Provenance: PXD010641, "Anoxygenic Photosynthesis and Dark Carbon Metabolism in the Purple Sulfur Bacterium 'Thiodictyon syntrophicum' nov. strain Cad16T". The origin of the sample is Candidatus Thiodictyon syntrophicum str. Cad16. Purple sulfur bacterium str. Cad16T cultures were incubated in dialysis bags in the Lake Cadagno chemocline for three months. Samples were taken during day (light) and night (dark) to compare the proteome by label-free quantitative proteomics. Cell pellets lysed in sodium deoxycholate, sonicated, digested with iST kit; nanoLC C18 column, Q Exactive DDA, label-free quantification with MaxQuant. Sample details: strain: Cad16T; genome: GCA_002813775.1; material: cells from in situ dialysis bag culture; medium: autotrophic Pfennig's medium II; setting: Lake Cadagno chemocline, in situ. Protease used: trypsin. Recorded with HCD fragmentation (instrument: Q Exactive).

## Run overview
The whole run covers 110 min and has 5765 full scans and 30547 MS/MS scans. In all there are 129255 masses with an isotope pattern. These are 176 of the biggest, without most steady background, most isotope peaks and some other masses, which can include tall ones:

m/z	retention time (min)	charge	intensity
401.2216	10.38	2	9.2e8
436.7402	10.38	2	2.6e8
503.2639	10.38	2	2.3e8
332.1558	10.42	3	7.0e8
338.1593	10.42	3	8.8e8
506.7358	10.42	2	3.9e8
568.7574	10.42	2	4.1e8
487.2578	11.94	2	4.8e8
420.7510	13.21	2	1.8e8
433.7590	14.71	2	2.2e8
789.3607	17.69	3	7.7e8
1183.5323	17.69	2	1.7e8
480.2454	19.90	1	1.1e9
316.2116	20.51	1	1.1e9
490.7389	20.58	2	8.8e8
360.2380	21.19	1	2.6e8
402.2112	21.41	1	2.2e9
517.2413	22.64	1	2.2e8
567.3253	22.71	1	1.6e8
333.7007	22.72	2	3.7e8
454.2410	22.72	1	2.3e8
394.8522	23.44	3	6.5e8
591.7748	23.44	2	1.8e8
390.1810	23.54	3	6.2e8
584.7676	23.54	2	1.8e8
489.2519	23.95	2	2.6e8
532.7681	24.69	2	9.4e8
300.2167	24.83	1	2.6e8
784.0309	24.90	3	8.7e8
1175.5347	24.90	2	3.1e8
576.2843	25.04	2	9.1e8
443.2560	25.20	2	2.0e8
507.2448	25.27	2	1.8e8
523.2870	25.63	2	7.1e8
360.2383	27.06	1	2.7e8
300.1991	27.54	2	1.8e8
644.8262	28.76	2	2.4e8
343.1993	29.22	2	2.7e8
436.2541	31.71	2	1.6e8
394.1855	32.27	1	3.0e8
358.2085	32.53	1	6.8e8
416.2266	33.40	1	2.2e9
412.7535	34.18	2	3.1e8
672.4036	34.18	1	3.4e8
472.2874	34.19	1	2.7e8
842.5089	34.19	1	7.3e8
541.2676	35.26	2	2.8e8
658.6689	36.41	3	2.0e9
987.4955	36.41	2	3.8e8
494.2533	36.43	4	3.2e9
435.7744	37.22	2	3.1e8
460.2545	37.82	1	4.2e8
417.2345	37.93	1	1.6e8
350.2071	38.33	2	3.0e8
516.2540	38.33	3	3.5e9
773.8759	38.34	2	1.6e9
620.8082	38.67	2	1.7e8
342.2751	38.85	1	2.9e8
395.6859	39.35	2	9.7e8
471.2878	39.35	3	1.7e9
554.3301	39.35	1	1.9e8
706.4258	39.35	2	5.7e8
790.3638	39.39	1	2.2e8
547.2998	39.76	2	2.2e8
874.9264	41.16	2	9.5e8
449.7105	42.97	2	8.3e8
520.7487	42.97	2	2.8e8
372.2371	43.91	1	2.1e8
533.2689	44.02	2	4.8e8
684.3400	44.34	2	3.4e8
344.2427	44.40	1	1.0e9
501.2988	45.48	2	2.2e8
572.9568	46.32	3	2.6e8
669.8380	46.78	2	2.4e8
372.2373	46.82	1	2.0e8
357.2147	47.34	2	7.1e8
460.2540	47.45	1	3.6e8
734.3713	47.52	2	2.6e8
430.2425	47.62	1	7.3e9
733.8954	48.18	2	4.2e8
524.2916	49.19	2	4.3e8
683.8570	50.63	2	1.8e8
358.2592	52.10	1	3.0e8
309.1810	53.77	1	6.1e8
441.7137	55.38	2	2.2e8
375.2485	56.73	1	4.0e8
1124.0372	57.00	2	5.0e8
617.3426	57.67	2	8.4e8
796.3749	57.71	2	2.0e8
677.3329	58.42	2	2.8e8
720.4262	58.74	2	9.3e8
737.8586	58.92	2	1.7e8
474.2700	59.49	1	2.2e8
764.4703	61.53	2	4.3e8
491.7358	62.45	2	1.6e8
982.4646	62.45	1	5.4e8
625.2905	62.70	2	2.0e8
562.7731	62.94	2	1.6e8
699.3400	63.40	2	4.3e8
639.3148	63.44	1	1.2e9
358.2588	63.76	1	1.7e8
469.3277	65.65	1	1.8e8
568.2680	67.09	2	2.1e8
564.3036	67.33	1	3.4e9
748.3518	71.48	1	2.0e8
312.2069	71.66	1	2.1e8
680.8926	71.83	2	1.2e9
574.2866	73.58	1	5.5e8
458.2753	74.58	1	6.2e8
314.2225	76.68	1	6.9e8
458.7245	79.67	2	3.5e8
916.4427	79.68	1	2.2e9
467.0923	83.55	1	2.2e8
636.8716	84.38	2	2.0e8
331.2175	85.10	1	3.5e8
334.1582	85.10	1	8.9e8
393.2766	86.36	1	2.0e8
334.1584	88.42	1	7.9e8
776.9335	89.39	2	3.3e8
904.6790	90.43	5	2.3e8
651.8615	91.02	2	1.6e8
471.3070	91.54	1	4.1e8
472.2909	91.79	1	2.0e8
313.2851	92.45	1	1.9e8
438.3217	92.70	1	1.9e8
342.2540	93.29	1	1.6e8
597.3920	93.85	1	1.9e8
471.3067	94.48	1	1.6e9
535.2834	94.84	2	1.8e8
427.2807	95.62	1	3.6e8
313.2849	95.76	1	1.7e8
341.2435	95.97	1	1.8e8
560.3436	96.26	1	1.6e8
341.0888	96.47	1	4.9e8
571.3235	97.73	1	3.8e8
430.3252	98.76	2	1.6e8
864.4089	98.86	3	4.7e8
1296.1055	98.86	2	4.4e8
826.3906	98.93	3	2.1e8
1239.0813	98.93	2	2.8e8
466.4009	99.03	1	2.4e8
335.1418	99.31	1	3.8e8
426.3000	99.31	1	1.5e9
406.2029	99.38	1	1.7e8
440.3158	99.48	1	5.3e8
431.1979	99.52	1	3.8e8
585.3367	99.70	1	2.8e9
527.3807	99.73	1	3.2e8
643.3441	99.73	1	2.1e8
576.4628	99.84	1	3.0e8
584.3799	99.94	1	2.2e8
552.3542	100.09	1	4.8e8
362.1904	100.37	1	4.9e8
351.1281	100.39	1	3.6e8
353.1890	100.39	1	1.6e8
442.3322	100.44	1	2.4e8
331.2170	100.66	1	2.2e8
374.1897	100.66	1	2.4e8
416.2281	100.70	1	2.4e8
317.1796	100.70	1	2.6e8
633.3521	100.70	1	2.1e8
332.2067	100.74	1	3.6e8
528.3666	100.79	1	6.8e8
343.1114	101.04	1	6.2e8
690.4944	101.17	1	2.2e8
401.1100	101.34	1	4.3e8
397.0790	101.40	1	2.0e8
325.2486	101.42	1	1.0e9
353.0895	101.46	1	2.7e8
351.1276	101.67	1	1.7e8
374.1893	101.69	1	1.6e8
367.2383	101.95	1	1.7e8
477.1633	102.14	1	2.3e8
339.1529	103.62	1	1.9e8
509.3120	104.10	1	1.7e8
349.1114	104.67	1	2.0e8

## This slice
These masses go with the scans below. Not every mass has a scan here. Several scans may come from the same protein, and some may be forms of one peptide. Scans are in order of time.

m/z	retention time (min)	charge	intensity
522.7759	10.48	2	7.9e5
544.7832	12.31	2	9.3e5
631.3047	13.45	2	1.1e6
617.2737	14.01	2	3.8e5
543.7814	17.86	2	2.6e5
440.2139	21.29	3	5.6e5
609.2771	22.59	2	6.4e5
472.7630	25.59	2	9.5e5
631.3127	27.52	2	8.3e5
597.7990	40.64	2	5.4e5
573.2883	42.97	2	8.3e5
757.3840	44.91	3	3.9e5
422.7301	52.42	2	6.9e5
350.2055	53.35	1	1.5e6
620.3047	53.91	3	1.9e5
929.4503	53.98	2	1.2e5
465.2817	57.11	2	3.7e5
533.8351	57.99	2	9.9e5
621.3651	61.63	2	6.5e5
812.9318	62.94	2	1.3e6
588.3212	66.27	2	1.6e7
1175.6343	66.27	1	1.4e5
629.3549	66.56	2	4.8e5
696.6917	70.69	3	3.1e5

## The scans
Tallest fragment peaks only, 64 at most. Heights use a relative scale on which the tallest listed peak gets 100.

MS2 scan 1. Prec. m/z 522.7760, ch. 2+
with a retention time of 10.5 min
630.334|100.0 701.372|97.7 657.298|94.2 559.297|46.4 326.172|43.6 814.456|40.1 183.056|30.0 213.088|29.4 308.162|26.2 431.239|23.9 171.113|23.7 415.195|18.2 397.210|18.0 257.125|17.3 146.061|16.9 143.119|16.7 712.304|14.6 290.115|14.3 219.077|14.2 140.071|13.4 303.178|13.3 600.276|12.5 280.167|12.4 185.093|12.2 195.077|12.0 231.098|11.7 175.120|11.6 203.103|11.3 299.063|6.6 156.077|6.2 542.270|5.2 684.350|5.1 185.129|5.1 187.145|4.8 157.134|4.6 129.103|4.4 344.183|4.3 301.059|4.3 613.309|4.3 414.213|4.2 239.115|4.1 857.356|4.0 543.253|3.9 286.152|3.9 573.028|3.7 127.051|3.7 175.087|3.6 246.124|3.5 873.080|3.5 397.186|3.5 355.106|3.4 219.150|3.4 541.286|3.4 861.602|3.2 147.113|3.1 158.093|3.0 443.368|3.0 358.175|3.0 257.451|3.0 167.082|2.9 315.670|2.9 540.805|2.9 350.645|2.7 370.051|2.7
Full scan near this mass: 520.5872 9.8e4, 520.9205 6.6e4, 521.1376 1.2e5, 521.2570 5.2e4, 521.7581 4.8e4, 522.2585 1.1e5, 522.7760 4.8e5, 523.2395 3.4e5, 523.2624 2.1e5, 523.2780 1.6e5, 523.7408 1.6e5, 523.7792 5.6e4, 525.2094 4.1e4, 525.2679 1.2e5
Peptide: ETLAAQQQR
Reliability: secure
Source protein: Uncharacterized protein (THSYN_22180, A0A2K8UCR7, Candidatus Thiodictyon)
Labelled peaks: 175.120 -> y1, 303.178 -> y2, 431.239 -> y3, 559.297 -> y4, 630.334 -> y5, 315.670 -> y5++, 701.372 -> y6, 814.456 -> y7, 231.098 -> b2, 344.183 -> b3, 158.093 -> y1-NH3, 286.152 -> y2-NH3, 414.213 -> y3-NH3, 541.286 -> y4-H2O, 542.270 -> y4-NH3, 613.309 -> y5-NH3, 684.350 -> y6-NH3, 213.088 -> b2-H2O, 326.172 -> b3-H2O, 397.210 -> b4-H2O, 203.103 -> a2, 157.134 -> int LA-CO, 185.129 -> int LA, 257.125 -> int QQ

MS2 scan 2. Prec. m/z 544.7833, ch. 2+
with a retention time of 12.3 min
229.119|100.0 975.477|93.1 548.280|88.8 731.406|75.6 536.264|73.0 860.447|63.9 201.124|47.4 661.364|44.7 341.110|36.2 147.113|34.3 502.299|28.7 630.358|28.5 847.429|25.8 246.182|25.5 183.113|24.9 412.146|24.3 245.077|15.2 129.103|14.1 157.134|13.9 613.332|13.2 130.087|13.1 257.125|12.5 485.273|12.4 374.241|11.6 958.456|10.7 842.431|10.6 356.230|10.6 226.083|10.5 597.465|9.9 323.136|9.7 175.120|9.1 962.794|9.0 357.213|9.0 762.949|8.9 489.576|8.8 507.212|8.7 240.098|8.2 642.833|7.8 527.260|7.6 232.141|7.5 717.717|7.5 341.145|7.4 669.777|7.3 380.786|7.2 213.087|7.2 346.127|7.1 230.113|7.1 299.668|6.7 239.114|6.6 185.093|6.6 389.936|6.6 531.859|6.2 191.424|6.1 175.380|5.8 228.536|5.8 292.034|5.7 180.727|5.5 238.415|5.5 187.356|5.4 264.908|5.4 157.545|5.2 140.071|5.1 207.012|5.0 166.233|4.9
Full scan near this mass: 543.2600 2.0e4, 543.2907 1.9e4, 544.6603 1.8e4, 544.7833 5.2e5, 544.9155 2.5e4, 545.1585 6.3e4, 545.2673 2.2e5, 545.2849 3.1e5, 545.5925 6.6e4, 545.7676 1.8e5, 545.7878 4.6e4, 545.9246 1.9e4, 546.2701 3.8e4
Peptide: LDETQQQVK
Reliability: secure
Source protein: Uncharacterized protein (THSYN_22180, A0A2K8UCR7, Candidatus Thiodictyon)
Labelled peaks: 147.113 -> y1, 246.182 -> y2, 374.241 -> y3, 502.299 -> y4, 630.358 -> y5, 731.406 -> y6, 860.447 -> y7, 975.477 -> y8, 229.119 -> b2, 129.103 -> y1-H2O, 130.087 -> y1-NH3, 356.230 -> y3-H2O, 357.213 -> y3-NH3, 485.273 -> y4-NH3, 613.332 -> y5-NH3, 842.431 -> y7-H2O, 958.456 -> y8-NH3, 201.124 -> a2, 230.113 -> int TQ, 245.077 -> int DE, 257.125 -> int QQ, 346.127 -> int DET

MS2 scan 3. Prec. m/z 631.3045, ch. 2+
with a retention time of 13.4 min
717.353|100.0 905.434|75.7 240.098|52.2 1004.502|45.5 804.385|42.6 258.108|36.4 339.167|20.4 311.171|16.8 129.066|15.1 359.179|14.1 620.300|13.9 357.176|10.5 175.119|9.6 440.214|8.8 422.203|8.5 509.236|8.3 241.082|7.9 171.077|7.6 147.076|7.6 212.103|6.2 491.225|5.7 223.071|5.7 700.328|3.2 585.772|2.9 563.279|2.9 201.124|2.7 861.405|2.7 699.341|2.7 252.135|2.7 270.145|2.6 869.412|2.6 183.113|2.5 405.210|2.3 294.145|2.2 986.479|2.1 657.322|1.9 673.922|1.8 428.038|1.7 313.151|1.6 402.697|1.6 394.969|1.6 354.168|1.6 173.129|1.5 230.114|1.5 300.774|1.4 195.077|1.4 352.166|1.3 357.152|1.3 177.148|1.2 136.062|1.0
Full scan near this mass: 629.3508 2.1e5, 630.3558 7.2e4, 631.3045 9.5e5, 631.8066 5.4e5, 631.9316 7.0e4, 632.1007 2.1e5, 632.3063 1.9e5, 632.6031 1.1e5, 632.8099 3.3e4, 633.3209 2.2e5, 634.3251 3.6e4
Peptide: EQVTSPGGTTER
Reliability: secure
Source protein: Pyrroline-5-carboxylate reductase (proC, A0A2K8UHA2, Candidatus Thiodictyon)
Labelled peaks: 175.119 -> y1, 405.210 -> y3, 563.279 -> y5, 620.300 -> y6, 717.353 -> y7, 359.179 -> y7++, 804.385 -> y8, 402.697 -> y8++, 905.434 -> y9, 1004.502 -> y10, 258.108 -> b2, 357.176 -> b3, 700.328 -> y7-NH3, 240.098 -> b2-H2O, 241.082 -> b2-NH3, 339.167 -> b3-H2O, 440.214 -> b4-H2O, 230.114 -> a2, 173.129 -> int VT-CO, 183.113 -> int VT-H2O, 201.124 -> int VT, 212.103 -> int PGG, 313.151 -> int PGGT

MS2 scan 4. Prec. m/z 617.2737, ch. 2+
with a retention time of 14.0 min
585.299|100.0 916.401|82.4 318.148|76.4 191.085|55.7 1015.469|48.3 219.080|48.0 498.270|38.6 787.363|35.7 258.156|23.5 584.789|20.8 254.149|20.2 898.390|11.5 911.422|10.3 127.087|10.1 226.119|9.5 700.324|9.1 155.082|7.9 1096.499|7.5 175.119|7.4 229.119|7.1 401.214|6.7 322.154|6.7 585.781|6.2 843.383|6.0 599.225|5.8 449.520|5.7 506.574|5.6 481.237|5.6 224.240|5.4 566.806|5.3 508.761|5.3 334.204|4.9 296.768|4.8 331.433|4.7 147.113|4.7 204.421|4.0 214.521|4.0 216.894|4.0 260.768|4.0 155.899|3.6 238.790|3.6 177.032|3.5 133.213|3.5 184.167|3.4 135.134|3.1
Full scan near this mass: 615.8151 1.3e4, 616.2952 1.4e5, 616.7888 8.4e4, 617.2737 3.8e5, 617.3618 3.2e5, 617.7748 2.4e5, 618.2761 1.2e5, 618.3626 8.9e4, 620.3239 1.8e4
Peptide: M[+15.9949]AVESDSPPER
Reliability: secure
Source protein: Pyrroline-5-carboxylate reductase (proC, A0A2K8UHA2, Candidatus Thiodictyon)
Labelled peaks: 175.119 -> y1, 401.214 -> y3, 498.270 -> y4, 585.299 -> y5, 700.324 -> y6, 787.363 -> y7, 916.401 -> y8, 1015.469 -> y9, 219.080 -> b2, 318.148 -> b3, 481.237 -> y4-NH3, 898.390 -> y8-H2O, 155.082 -> b2-CH4SO, 254.149 -> b3-CH4SO, 191.085 -> a2, 229.119 -> int VE

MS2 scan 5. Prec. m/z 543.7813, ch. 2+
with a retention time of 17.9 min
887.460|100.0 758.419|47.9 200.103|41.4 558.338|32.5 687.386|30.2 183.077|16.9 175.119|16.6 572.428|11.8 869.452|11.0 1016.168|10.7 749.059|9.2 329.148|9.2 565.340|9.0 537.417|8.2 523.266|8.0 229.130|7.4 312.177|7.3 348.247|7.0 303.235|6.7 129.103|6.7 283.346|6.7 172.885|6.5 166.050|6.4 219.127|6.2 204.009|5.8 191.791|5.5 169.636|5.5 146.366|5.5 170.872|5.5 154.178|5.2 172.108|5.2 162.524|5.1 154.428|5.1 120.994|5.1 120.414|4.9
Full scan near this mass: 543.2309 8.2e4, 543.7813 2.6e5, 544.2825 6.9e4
Peptide: AQEAEQALAR
Reliability: secure
Source protein: Putative restriction endonuclease domain-containing protein (THSYN_23325, A0A2K8UDN3, Candidatus Thiodictyon)
Labelled peaks: 175.119 -> y1, 558.338 -> y5, 687.386 -> y6, 758.419 -> y7, 887.460 -> y8, 200.103 -> b2, 329.148 -> b3, 229.130 -> y2-NH3, 869.452 -> y8-H2O, 183.077 -> b2-NH3, 172.108 -> a2

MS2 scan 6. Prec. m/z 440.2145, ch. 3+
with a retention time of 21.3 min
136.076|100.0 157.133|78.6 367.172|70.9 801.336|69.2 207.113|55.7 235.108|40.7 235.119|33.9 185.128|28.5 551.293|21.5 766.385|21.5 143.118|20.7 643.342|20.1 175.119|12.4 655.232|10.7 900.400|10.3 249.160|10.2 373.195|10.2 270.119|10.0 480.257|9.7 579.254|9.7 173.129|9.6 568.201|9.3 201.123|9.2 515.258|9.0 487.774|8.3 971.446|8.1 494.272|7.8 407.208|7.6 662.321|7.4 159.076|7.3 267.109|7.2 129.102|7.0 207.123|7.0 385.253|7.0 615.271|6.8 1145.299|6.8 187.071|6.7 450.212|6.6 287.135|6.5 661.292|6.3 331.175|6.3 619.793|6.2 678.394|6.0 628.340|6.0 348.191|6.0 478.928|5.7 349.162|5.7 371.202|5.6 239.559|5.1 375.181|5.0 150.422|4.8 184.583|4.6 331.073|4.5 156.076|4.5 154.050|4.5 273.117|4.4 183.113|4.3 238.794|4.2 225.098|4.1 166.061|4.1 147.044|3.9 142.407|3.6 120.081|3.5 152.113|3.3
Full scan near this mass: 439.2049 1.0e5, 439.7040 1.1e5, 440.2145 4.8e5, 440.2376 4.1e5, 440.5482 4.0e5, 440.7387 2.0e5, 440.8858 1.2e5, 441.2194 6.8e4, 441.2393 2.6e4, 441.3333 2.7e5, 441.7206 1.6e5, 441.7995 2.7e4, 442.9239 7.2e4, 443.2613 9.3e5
Peptide: ALYAVGEDEHSK
Reliability: secure
Source protein: Uncharacterized protein (THSYN_22180, A0A2K8UCR7, Candidatus Thiodictyon)
Labelled peaks: 371.202 -> y3, 615.271 -> y5, 801.336 -> y7, 900.400 -> y8, 971.446 -> y9, 185.128 -> b2, 348.191 -> b3, 129.102 -> y1-H2O, 157.133 -> a2, 136.076 -> imm(Y)

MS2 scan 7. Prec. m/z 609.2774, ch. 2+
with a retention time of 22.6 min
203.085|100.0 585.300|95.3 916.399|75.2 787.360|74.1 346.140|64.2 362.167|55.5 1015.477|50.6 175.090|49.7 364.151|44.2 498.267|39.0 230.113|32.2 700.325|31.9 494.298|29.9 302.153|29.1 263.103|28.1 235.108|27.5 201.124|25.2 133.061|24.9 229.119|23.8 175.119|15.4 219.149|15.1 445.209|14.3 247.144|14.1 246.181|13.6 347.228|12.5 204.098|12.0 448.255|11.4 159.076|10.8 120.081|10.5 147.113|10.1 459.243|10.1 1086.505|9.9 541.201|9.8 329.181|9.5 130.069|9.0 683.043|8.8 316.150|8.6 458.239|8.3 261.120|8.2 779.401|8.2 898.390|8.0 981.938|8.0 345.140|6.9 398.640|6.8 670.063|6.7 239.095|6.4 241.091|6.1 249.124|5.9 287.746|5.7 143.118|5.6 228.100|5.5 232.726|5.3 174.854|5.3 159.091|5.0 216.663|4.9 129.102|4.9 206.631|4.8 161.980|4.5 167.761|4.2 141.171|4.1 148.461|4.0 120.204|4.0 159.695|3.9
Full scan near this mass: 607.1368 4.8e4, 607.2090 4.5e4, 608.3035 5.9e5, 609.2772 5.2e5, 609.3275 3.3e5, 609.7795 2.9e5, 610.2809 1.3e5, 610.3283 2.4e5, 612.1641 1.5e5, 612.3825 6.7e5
Against scan 4, this peptide measures about 15.99 Da lighter. Recurring here: scan 4's y1, y4, y5, y6, y7, y8 and y9. Moved by the same mass: scan 4's b2 to 203.085, b3 to 302.153.
Peptide: MAVESDSPPER
Reliability: secure
Source protein: Pyrroline-5-carboxylate reductase (proC, A0A2K8UHA2, Candidatus Thiodictyon)
Labelled peaks: 175.119 -> y1, 498.267 -> y4, 585.300 -> y5, 700.325 -> y6, 787.360 -> y7, 916.399 -> y8, 1015.477 -> y9, 1086.505 -> y10, 203.085 -> b2, 302.153 -> b3, 898.390 -> y8-H2O, 175.090 -> a2, 201.124 -> int VE-CO, 229.119 -> int VE, 316.150 -> int VES

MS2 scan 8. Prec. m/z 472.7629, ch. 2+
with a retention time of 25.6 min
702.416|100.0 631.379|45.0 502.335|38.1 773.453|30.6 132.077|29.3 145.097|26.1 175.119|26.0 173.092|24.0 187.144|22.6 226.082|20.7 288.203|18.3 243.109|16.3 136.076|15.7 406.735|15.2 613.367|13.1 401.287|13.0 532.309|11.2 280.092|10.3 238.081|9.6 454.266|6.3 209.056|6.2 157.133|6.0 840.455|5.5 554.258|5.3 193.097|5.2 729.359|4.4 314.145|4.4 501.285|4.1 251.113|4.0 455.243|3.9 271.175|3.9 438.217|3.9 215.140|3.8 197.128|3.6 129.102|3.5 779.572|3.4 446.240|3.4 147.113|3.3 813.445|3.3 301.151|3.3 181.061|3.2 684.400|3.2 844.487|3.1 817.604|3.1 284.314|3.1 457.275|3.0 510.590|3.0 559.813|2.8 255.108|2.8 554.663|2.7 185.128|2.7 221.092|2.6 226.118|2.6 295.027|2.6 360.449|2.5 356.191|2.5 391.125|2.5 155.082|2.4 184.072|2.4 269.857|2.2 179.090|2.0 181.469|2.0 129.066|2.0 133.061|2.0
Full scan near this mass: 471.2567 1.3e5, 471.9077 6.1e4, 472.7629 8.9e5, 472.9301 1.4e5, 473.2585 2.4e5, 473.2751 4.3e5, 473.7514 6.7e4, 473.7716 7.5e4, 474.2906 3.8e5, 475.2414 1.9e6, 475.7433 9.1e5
Peptide: NQAETILR
Reliability: secure
Source protein: Pyrroline-5-carboxylate reductase (proC, A0A2K8UHA2, Candidatus Thiodictyon)
Labelled peaks: 175.119 -> y1, 288.203 -> y2, 401.287 -> y3, 502.335 -> y4, 631.379 -> y5, 702.416 -> y6, 243.109 -> b2, 314.145 -> b3, 271.175 -> y2-NH3, 613.367 -> y5-H2O, 684.400 -> y6-H2O, 813.445 -> y7-NH3, 406.735 -> y7-H2O++, 226.082 -> b2-NH3, 187.144 -> int TI-CO, 197.128 -> int TI-H2O, 215.140 -> int TI

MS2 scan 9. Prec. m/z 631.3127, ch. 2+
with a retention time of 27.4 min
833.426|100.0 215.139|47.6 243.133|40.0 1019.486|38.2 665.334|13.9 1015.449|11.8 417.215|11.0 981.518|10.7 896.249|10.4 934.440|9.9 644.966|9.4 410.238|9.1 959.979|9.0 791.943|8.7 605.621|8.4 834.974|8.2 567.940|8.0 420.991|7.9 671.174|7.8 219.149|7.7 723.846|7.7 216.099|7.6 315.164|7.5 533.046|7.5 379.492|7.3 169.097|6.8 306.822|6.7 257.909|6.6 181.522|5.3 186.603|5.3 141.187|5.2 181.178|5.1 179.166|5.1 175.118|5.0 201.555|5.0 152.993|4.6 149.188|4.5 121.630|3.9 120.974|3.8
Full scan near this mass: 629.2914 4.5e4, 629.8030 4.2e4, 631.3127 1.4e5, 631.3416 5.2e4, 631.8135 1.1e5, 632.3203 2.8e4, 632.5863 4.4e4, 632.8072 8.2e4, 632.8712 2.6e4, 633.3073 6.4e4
Peptide: LEADPAYQAQR
Reliability: probable
Source protein: Uncharacterized protein (THSYN_22180, A0A2K8UCR7, Candidatus Thiodictyon)
Labelled peaks: 175.118 -> y1, 665.334 -> y5, 833.426 -> y7, 417.215 -> y7++, 1019.486 -> y9, 243.133 -> b2, 215.139 -> a2, 169.097 -> int PA

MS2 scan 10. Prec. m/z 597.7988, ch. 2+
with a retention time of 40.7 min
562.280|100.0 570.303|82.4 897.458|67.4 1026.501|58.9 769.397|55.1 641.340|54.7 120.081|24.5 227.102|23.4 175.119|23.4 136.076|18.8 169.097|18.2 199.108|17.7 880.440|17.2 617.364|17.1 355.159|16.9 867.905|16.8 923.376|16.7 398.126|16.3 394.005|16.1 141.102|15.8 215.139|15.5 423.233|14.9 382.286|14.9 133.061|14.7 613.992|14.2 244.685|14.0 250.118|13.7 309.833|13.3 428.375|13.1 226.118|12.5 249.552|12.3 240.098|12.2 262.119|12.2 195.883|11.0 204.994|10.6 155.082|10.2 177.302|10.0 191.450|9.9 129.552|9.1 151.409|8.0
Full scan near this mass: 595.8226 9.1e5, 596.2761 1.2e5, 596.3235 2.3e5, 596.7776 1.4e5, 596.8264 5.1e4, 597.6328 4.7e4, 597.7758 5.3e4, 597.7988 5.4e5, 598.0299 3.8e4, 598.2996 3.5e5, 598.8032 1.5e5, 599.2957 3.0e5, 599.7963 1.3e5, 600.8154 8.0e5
Peptide: APEQQAFFTR
Reliability: secure
Source protein: Putative restriction endonuclease domain-containing protein (THSYN_23325, A0A2K8UDN3, Candidatus Thiodictyon)
Labelled peaks: 175.119 -> y1, 423.233 -> y3, 570.303 -> y4, 641.340 -> y5, 769.397 -> y6, 897.458 -> y7, 1026.501 -> y8, 562.280 -> y9++, 169.097 -> b2, 141.102 -> a2, 199.108 -> int PE-CO, 227.102 -> int PE, 355.159 -> int PEQ, 120.081 -> imm(F)

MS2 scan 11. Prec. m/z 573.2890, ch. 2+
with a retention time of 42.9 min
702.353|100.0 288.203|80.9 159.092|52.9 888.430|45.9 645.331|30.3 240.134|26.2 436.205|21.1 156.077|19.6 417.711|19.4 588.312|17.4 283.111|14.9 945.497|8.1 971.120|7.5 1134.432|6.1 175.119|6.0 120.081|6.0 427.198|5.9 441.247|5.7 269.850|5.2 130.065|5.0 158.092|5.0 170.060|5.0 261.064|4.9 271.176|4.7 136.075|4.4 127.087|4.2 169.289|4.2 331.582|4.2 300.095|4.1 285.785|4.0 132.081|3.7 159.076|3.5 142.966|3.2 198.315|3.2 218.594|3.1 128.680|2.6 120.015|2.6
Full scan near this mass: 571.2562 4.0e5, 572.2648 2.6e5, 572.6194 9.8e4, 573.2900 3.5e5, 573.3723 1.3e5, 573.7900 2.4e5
Peptide: GTVWGGGGADLR
Reliability: secure
Source protein: Uncharacterized protein (THSYN_22180, A0A2K8UCR7, Candidatus Thiodictyon)
Labelled peaks: 175.119 -> y1, 288.203 -> y2, 588.312 -> y6, 645.331 -> y7, 702.353 -> y8, 888.430 -> y9, 159.076 -> b2, 158.092 -> y1-NH3, 271.176 -> y2-NH3, 436.205 -> y9-NH3++, 240.134 -> b3-H2O, 159.092 -> imm(W)

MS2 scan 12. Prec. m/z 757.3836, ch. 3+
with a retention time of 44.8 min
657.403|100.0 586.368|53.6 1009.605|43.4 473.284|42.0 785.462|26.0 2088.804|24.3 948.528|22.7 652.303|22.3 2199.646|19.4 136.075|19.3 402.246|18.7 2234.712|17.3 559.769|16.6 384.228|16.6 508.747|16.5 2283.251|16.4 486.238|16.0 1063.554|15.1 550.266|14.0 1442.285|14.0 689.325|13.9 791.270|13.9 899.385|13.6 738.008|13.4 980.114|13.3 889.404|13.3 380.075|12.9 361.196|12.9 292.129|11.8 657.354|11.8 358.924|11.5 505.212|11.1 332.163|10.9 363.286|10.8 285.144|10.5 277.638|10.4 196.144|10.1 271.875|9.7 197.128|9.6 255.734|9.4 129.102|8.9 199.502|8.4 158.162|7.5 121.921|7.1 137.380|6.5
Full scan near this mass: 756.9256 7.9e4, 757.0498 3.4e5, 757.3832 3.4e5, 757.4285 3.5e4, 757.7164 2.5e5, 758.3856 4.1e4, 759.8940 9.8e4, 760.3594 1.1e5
Peptide: QLAEQHQAQTADYQALAQVR selected as M+1
Reliability: probable
Source protein: Uncharacterized protein (THSYN_22180, A0A2K8UCR7, Candidatus Thiodictyon)
Labelled peaks: 402.246 -> y3, 473.284 -> y4, 586.368 -> y5, 657.403 -> y6, 785.462 -> y7, 948.528 -> y8, 1063.554 -> y9, 508.747 -> b9-H2O++, 559.769 -> b10-NH3++, 652.303 -> b12-H2O++, 292.129 -> int YQ, 136.075 -> imm(Y)

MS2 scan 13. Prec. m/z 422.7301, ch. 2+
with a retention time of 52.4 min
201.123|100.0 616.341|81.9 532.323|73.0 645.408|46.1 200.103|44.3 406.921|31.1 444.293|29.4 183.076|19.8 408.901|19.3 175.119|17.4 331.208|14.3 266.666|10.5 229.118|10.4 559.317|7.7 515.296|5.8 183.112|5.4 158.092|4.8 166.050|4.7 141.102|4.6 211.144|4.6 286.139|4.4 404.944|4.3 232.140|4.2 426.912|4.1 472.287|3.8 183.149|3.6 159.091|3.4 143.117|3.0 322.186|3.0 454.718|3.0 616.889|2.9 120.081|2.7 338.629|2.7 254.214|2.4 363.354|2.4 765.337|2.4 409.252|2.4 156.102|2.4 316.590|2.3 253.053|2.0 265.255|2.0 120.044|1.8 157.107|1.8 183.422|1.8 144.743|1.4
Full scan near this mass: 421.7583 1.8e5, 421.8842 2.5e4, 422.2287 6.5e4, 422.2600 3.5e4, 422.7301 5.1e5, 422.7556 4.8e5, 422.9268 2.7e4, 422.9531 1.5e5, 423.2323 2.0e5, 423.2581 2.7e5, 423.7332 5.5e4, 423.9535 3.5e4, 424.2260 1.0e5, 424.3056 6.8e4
Peptide: DLGDIVGR
Reliability: secure
Source protein: Uncharacterized protein (THSYN_22180, A0A2K8UCR7, Candidatus Thiodictyon)
Labelled peaks: 175.119 -> y1, 232.140 -> y2, 331.208 -> y3, 444.293 -> y4, 559.317 -> y5, 616.341 -> y6, 229.118 -> b2, 286.139 -> b3, 157.107 -> y1-H2O, 158.092 -> y1-NH3, 201.123 -> a2

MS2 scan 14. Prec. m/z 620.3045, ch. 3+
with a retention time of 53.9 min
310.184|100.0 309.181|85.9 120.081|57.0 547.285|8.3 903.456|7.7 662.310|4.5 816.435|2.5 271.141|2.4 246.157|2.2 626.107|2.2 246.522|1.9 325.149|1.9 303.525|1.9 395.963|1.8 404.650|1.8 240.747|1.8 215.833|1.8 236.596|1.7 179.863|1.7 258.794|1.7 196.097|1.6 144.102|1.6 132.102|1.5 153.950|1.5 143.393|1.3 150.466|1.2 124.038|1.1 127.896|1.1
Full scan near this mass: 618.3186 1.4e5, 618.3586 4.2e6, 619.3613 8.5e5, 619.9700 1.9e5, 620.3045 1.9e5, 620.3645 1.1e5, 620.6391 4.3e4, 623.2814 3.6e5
Peptide: AAQAAAVDDAAGALDTAEAR selected as M+1
Reliability: probable
Source protein: Uncharacterized protein (THSYN_22180, A0A2K8UCR7, Candidatus Thiodictyon)
Labelled peaks: 246.157 -> y2, 547.285 -> y5, 662.310 -> y6, 903.456 -> y9, 271.141 -> b3, 325.149 -> b4-NH3

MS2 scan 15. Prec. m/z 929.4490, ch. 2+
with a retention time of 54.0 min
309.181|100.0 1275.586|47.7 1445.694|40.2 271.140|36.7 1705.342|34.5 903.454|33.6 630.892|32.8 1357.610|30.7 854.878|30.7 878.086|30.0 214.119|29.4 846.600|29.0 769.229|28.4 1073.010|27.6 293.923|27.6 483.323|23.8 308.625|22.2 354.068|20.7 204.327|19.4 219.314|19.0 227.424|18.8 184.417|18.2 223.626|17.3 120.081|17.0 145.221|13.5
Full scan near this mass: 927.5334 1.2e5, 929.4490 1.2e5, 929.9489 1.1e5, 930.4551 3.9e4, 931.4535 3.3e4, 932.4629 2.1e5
Peptide: AAQAAAVDDAAGALDTAEAR
Reliability: uncertain
Source protein: Uncharacterized protein (THSYN_22180, A0A2K8UCR7, Candidatus Thiodictyon), if the peptide is right
Labelled peaks: 903.454 -> y9, 1275.586 -> y13, 1445.694 -> y15, 271.140 -> b3, 1357.610 -> y14-NH3, 214.119 -> int AAA

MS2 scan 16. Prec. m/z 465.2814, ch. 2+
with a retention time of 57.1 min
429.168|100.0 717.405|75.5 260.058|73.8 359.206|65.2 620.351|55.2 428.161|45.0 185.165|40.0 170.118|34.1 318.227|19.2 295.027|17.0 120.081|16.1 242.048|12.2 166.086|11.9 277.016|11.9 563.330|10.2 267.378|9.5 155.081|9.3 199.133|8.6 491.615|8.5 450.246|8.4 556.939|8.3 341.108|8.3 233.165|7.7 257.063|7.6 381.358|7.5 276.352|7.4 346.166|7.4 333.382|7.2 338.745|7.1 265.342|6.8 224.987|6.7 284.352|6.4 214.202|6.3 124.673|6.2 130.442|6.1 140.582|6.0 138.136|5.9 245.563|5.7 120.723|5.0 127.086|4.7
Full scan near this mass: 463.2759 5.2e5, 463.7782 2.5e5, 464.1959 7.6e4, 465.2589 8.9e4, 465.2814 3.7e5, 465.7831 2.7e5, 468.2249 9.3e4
Peptide: VLPGLQFR
Reliability: favoured
Source protein: Putative restriction endonuclease domain-containing protein (THSYN_23325, A0A2K8UDN3, Candidatus Thiodictyon), if the peptide is right
Labelled peaks: 450.246 -> y3, 563.330 -> y4, 620.351 -> y5, 717.405 -> y6, 359.206 -> y6++, 185.165 -> a2, 120.081 -> imm(F)

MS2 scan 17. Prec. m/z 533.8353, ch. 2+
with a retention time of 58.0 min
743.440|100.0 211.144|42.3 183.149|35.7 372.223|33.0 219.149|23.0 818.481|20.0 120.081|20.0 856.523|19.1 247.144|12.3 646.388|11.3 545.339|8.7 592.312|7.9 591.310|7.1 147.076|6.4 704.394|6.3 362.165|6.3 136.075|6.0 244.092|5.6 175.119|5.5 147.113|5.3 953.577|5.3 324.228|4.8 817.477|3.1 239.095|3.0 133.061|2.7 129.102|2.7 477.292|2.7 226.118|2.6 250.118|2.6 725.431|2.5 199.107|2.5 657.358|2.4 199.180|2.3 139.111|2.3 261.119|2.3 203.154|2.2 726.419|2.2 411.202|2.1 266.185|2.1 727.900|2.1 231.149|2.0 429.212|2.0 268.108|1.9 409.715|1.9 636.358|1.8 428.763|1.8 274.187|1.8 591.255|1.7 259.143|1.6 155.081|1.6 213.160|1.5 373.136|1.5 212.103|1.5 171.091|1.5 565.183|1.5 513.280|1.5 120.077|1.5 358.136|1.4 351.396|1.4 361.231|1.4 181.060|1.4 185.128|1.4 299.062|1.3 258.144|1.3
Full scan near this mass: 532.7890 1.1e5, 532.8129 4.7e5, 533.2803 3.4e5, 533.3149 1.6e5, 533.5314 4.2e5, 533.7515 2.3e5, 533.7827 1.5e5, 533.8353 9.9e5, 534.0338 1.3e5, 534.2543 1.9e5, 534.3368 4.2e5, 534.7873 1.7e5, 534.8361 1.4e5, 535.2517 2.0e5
Peptide: LPLPTGTVIR
Reliability: secure
Source protein: Putative restriction endonuclease domain-containing protein (THSYN_23325, A0A2K8UDN3, Candidatus Thiodictyon)
Labelled peaks: 175.119 -> y1, 545.339 -> y5, 646.388 -> y6, 743.440 -> y7, 372.223 -> y7++, 856.523 -> y8, 428.763 -> y8++, 953.577 -> y9, 477.292 -> y9++, 211.144 -> b2, 324.228 -> b3, 725.431 -> y7-H2O, 726.419 -> y7-NH3, 183.149 -> a2, 199.107 -> int PT, 213.160 -> int VI, 258.144 -> int GTV

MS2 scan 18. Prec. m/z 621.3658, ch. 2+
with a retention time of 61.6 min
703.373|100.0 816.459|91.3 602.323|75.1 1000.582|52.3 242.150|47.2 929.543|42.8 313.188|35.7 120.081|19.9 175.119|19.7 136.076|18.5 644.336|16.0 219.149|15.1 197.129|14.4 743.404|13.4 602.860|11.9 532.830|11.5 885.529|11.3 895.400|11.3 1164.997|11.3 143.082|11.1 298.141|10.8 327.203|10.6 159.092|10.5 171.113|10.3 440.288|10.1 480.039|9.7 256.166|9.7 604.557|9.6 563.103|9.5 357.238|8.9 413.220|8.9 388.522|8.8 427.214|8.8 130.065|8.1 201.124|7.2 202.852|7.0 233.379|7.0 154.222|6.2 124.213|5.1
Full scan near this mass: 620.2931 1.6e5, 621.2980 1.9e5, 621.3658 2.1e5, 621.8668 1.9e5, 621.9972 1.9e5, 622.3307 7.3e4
Peptide: AAVALLTGELQR
Reliability: secure
Source protein: Uncharacterized protein (THSYN_22180, A0A2K8UCR7, Candidatus Thiodictyon)
Labelled peaks: 175.119 -> y1, 602.323 -> y5, 703.373 -> y6, 816.459 -> y7, 929.543 -> y8, 1000.582 -> y9, 143.082 -> b2, 242.150 -> b3, 313.188 -> b4, 171.113 -> int AV

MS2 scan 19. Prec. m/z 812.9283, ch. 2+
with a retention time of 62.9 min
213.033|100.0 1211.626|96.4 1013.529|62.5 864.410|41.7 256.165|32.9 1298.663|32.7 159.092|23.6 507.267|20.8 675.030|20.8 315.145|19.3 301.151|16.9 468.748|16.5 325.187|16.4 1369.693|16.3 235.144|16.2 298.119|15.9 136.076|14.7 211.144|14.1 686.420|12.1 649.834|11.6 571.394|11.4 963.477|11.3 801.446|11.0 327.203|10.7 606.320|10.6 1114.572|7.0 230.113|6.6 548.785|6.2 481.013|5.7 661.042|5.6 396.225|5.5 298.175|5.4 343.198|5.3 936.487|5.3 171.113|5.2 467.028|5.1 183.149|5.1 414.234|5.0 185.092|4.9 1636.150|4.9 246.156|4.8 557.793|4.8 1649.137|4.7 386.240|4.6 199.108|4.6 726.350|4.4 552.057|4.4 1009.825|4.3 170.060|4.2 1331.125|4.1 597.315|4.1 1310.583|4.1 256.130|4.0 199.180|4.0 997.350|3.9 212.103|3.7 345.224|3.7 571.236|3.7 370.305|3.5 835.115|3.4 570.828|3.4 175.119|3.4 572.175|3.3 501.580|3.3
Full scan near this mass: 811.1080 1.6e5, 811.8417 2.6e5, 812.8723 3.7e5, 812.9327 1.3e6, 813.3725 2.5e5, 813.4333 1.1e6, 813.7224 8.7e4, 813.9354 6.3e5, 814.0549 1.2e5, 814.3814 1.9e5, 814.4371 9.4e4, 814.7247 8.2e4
Peptide: AALASPTPDDDLIVAR
Reliability: secure
Source protein: Uncharacterized protein (THSYN_22180, A0A2K8UCR7, Candidatus Thiodictyon)
Labelled peaks: 175.119 -> y1, 246.156 -> y2, 345.224 -> y3, 571.394 -> y5, 686.420 -> y6, 801.446 -> y7, 1013.529 -> y9, 507.267 -> y9++, 1114.572 -> y10, 557.793 -> y10++, 1211.626 -> y11, 606.320 -> y11++, 1298.663 -> y12, 649.834 -> y12++, 1369.693 -> y13, 256.165 -> b3, 327.203 -> b4, 414.234 -> b5, 548.785 -> y10-H2O++, 597.315 -> y11-H2O++, 396.225 -> b5-H2O, 386.240 -> a5, 171.113 -> int VA, 185.092 -> int SP, 199.108 -> int PT, 256.130 -> int ASP, 343.198 -> int ALAS

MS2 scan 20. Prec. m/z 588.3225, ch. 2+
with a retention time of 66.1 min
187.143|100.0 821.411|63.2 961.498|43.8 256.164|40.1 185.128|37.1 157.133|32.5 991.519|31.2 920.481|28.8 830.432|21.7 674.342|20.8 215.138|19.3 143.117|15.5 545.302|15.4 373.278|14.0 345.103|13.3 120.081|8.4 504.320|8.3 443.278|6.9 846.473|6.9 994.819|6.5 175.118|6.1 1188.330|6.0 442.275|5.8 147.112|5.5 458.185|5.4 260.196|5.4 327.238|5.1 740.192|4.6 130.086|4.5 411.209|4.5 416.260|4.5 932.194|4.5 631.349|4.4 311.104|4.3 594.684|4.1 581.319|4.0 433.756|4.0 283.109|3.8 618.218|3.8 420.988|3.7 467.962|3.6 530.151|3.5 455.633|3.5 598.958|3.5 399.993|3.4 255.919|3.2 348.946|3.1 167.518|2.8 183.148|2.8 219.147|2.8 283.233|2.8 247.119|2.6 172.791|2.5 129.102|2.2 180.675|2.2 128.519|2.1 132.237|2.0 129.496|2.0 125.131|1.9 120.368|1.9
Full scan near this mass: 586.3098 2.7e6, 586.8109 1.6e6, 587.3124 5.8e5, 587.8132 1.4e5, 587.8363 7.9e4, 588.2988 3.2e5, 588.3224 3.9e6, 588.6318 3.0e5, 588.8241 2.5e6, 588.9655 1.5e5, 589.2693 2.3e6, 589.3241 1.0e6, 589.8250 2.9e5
Peptide: ALAVFEEAGLR
Reliability: secure
Source protein: Pyrroline-5-carboxylate reductase (proC, A0A2K8UHA2, Candidatus Thiodictyon)
Labelled peaks: 175.118 -> y1, 416.260 -> y4, 545.302 -> y5, 674.342 -> y6, 821.411 -> y7, 411.209 -> y7++, 920.481 -> y8, 991.519 -> y9, 185.128 -> b2, 256.164 -> b3, 157.133 -> a2, 120.081 -> imm(F)

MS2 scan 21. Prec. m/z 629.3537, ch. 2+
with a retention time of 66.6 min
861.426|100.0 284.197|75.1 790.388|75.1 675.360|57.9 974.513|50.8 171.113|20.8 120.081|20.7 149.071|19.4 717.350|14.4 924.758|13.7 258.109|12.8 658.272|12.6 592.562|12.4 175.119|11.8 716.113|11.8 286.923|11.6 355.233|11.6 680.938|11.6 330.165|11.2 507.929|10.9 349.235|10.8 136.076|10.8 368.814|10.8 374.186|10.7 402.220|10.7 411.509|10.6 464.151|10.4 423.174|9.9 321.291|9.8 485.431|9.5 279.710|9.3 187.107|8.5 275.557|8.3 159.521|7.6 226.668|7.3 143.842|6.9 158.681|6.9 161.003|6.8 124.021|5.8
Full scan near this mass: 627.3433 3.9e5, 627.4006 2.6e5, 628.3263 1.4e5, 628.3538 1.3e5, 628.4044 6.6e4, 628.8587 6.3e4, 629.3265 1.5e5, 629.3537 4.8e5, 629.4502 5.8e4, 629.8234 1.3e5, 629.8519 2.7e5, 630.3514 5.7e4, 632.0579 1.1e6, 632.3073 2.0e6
Peptide: LGLLADAAMVQR
Reliability: secure
Source protein: Uncharacterized protein (THSYN_22180, A0A2K8UCR7, Candidatus Thiodictyon)
Labelled peaks: 175.119 -> y1, 675.360 -> y6, 790.388 -> y7, 861.426 -> y8, 974.513 -> y9, 171.113 -> b2, 284.197 -> b3, 258.109 -> int ADA, 355.233 -> int GLLA

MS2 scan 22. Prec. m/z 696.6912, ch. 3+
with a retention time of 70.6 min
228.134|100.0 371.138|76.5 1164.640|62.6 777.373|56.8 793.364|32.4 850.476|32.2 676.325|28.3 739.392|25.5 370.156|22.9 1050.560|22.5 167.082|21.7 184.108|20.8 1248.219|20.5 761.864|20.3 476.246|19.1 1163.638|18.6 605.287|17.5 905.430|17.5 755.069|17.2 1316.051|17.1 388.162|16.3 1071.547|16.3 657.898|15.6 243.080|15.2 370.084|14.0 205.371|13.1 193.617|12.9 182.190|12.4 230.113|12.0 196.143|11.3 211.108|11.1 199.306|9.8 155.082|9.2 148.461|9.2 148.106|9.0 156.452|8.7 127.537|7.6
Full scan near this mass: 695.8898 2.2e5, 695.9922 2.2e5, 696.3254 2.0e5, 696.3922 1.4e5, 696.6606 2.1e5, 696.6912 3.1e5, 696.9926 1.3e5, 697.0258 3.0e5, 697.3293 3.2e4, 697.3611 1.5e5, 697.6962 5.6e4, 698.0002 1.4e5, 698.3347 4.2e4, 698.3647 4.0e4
Peptide: ETALTQLQGQLQTAEATER
Reliability: probable
Source protein: Uncharacterized protein (THSYN_22180, A0A2K8UCR7, Candidatus Thiodictyon)
Labelled peaks: 476.246 -> y4, 605.287 -> y5, 676.325 -> y6, 777.373 -> y7, 905.430 -> y8, 230.113 -> y4-NH3++, 739.392 -> b7-H2O

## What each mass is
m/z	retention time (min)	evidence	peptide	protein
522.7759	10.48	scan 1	ETLAAQQQR	Uncharacterized protein (A0A2K8UCR7)
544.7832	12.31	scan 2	LDETQQQVK	Uncharacterized protein (A0A2K8UCR7)
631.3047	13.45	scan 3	EQVTSPGGTTER	proC
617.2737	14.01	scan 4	M[+15.9949]AVESDSPPER	proC
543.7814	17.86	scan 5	AQEAEQALAR	Putative restriction endonuclease domain-containing protein (A0A2K8UDN3)
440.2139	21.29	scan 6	ALYAVGEDEHSK	Uncharacterized protein (A0A2K8UCR7)
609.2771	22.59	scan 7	MAVESDSPPER	proC
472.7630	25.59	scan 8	NQAETILR	proC
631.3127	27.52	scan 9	LEADPAYQAQR	Uncharacterized protein (A0A2K8UCR7)
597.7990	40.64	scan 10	APEQQAFFTR	Putative restriction endonuclease domain-containing protein (A0A2K8UDN3)
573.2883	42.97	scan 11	GTVWGGGGADLR	Uncharacterized protein (A0A2K8UCR7)
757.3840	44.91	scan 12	QLAEQHQAQTADYQALAQVR selected as M+1	Uncharacterized protein (A0A2K8UCR7)
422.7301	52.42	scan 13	DLGDIVGR	Uncharacterized protein (A0A2K8UCR7)
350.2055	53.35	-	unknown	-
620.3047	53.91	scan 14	AAQAAAVDDAAGALDTAEAR selected as M+1	Uncharacterized protein (A0A2K8UCR7)
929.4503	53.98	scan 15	AAQAAAVDDAAGALDTAEAR (uncertain)	Uncharacterized protein (A0A2K8UCR7), if the peptide is right
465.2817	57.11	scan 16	VLPGLQFR (uncertain)	Putative restriction endonuclease domain-containing protein (A0A2K8UDN3), if the peptide is right
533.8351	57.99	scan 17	LPLPTGTVIR	Putative restriction endonuclease domain-containing protein (A0A2K8UDN3)
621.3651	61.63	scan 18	AAVALLTGELQR	Uncharacterized protein (A0A2K8UCR7)
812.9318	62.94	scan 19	AALASPTPDDDLIVAR	Uncharacterized protein (A0A2K8UCR7)
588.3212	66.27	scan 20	ALAVFEEAGLR	proC
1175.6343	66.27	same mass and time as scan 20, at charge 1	ALAVFEEAGLR	proC
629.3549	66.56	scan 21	LGLLADAAMVQR	Uncharacterized protein (A0A2K8UCR7)
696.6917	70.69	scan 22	ETALTQLQGQLQTAEATER	Uncharacterized protein (A0A2K8UCR7)

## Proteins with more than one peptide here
- Scans 1, 2, 6, 9, 11, 12, 13, 14, 18, 19, 21 and 22: 12 peptides of Uncharacterized protein (THSYN_22180, A0A2K8UCR7, Candidatus Thiodictyon). These scans cover residues 35-75, 82-100, 107-126, 131-141, 294-317, 326-341, 361-369 and 442-461 of its 495 residues. Scan 15 may belong here too.
- Scans 3, 4, 7, 8 and 20: 4 peptides of Pyrroline-5-carboxylate reductase (proC, A0A2K8UHA2, Candidatus Thiodictyon). These scans cover residues 146-153, 216-226 and 229-251 of its 276 residues.
- Scans 5, 10 and 17: 3 peptides of Putative restriction endonuclease domain-containing protein (THSYN_23325, A0A2K8UDN3, Candidatus Thiodictyon). These scans cover residues 95-104, 170-179 and 296-305 of its 317 residues. Scan 16 may belong here too.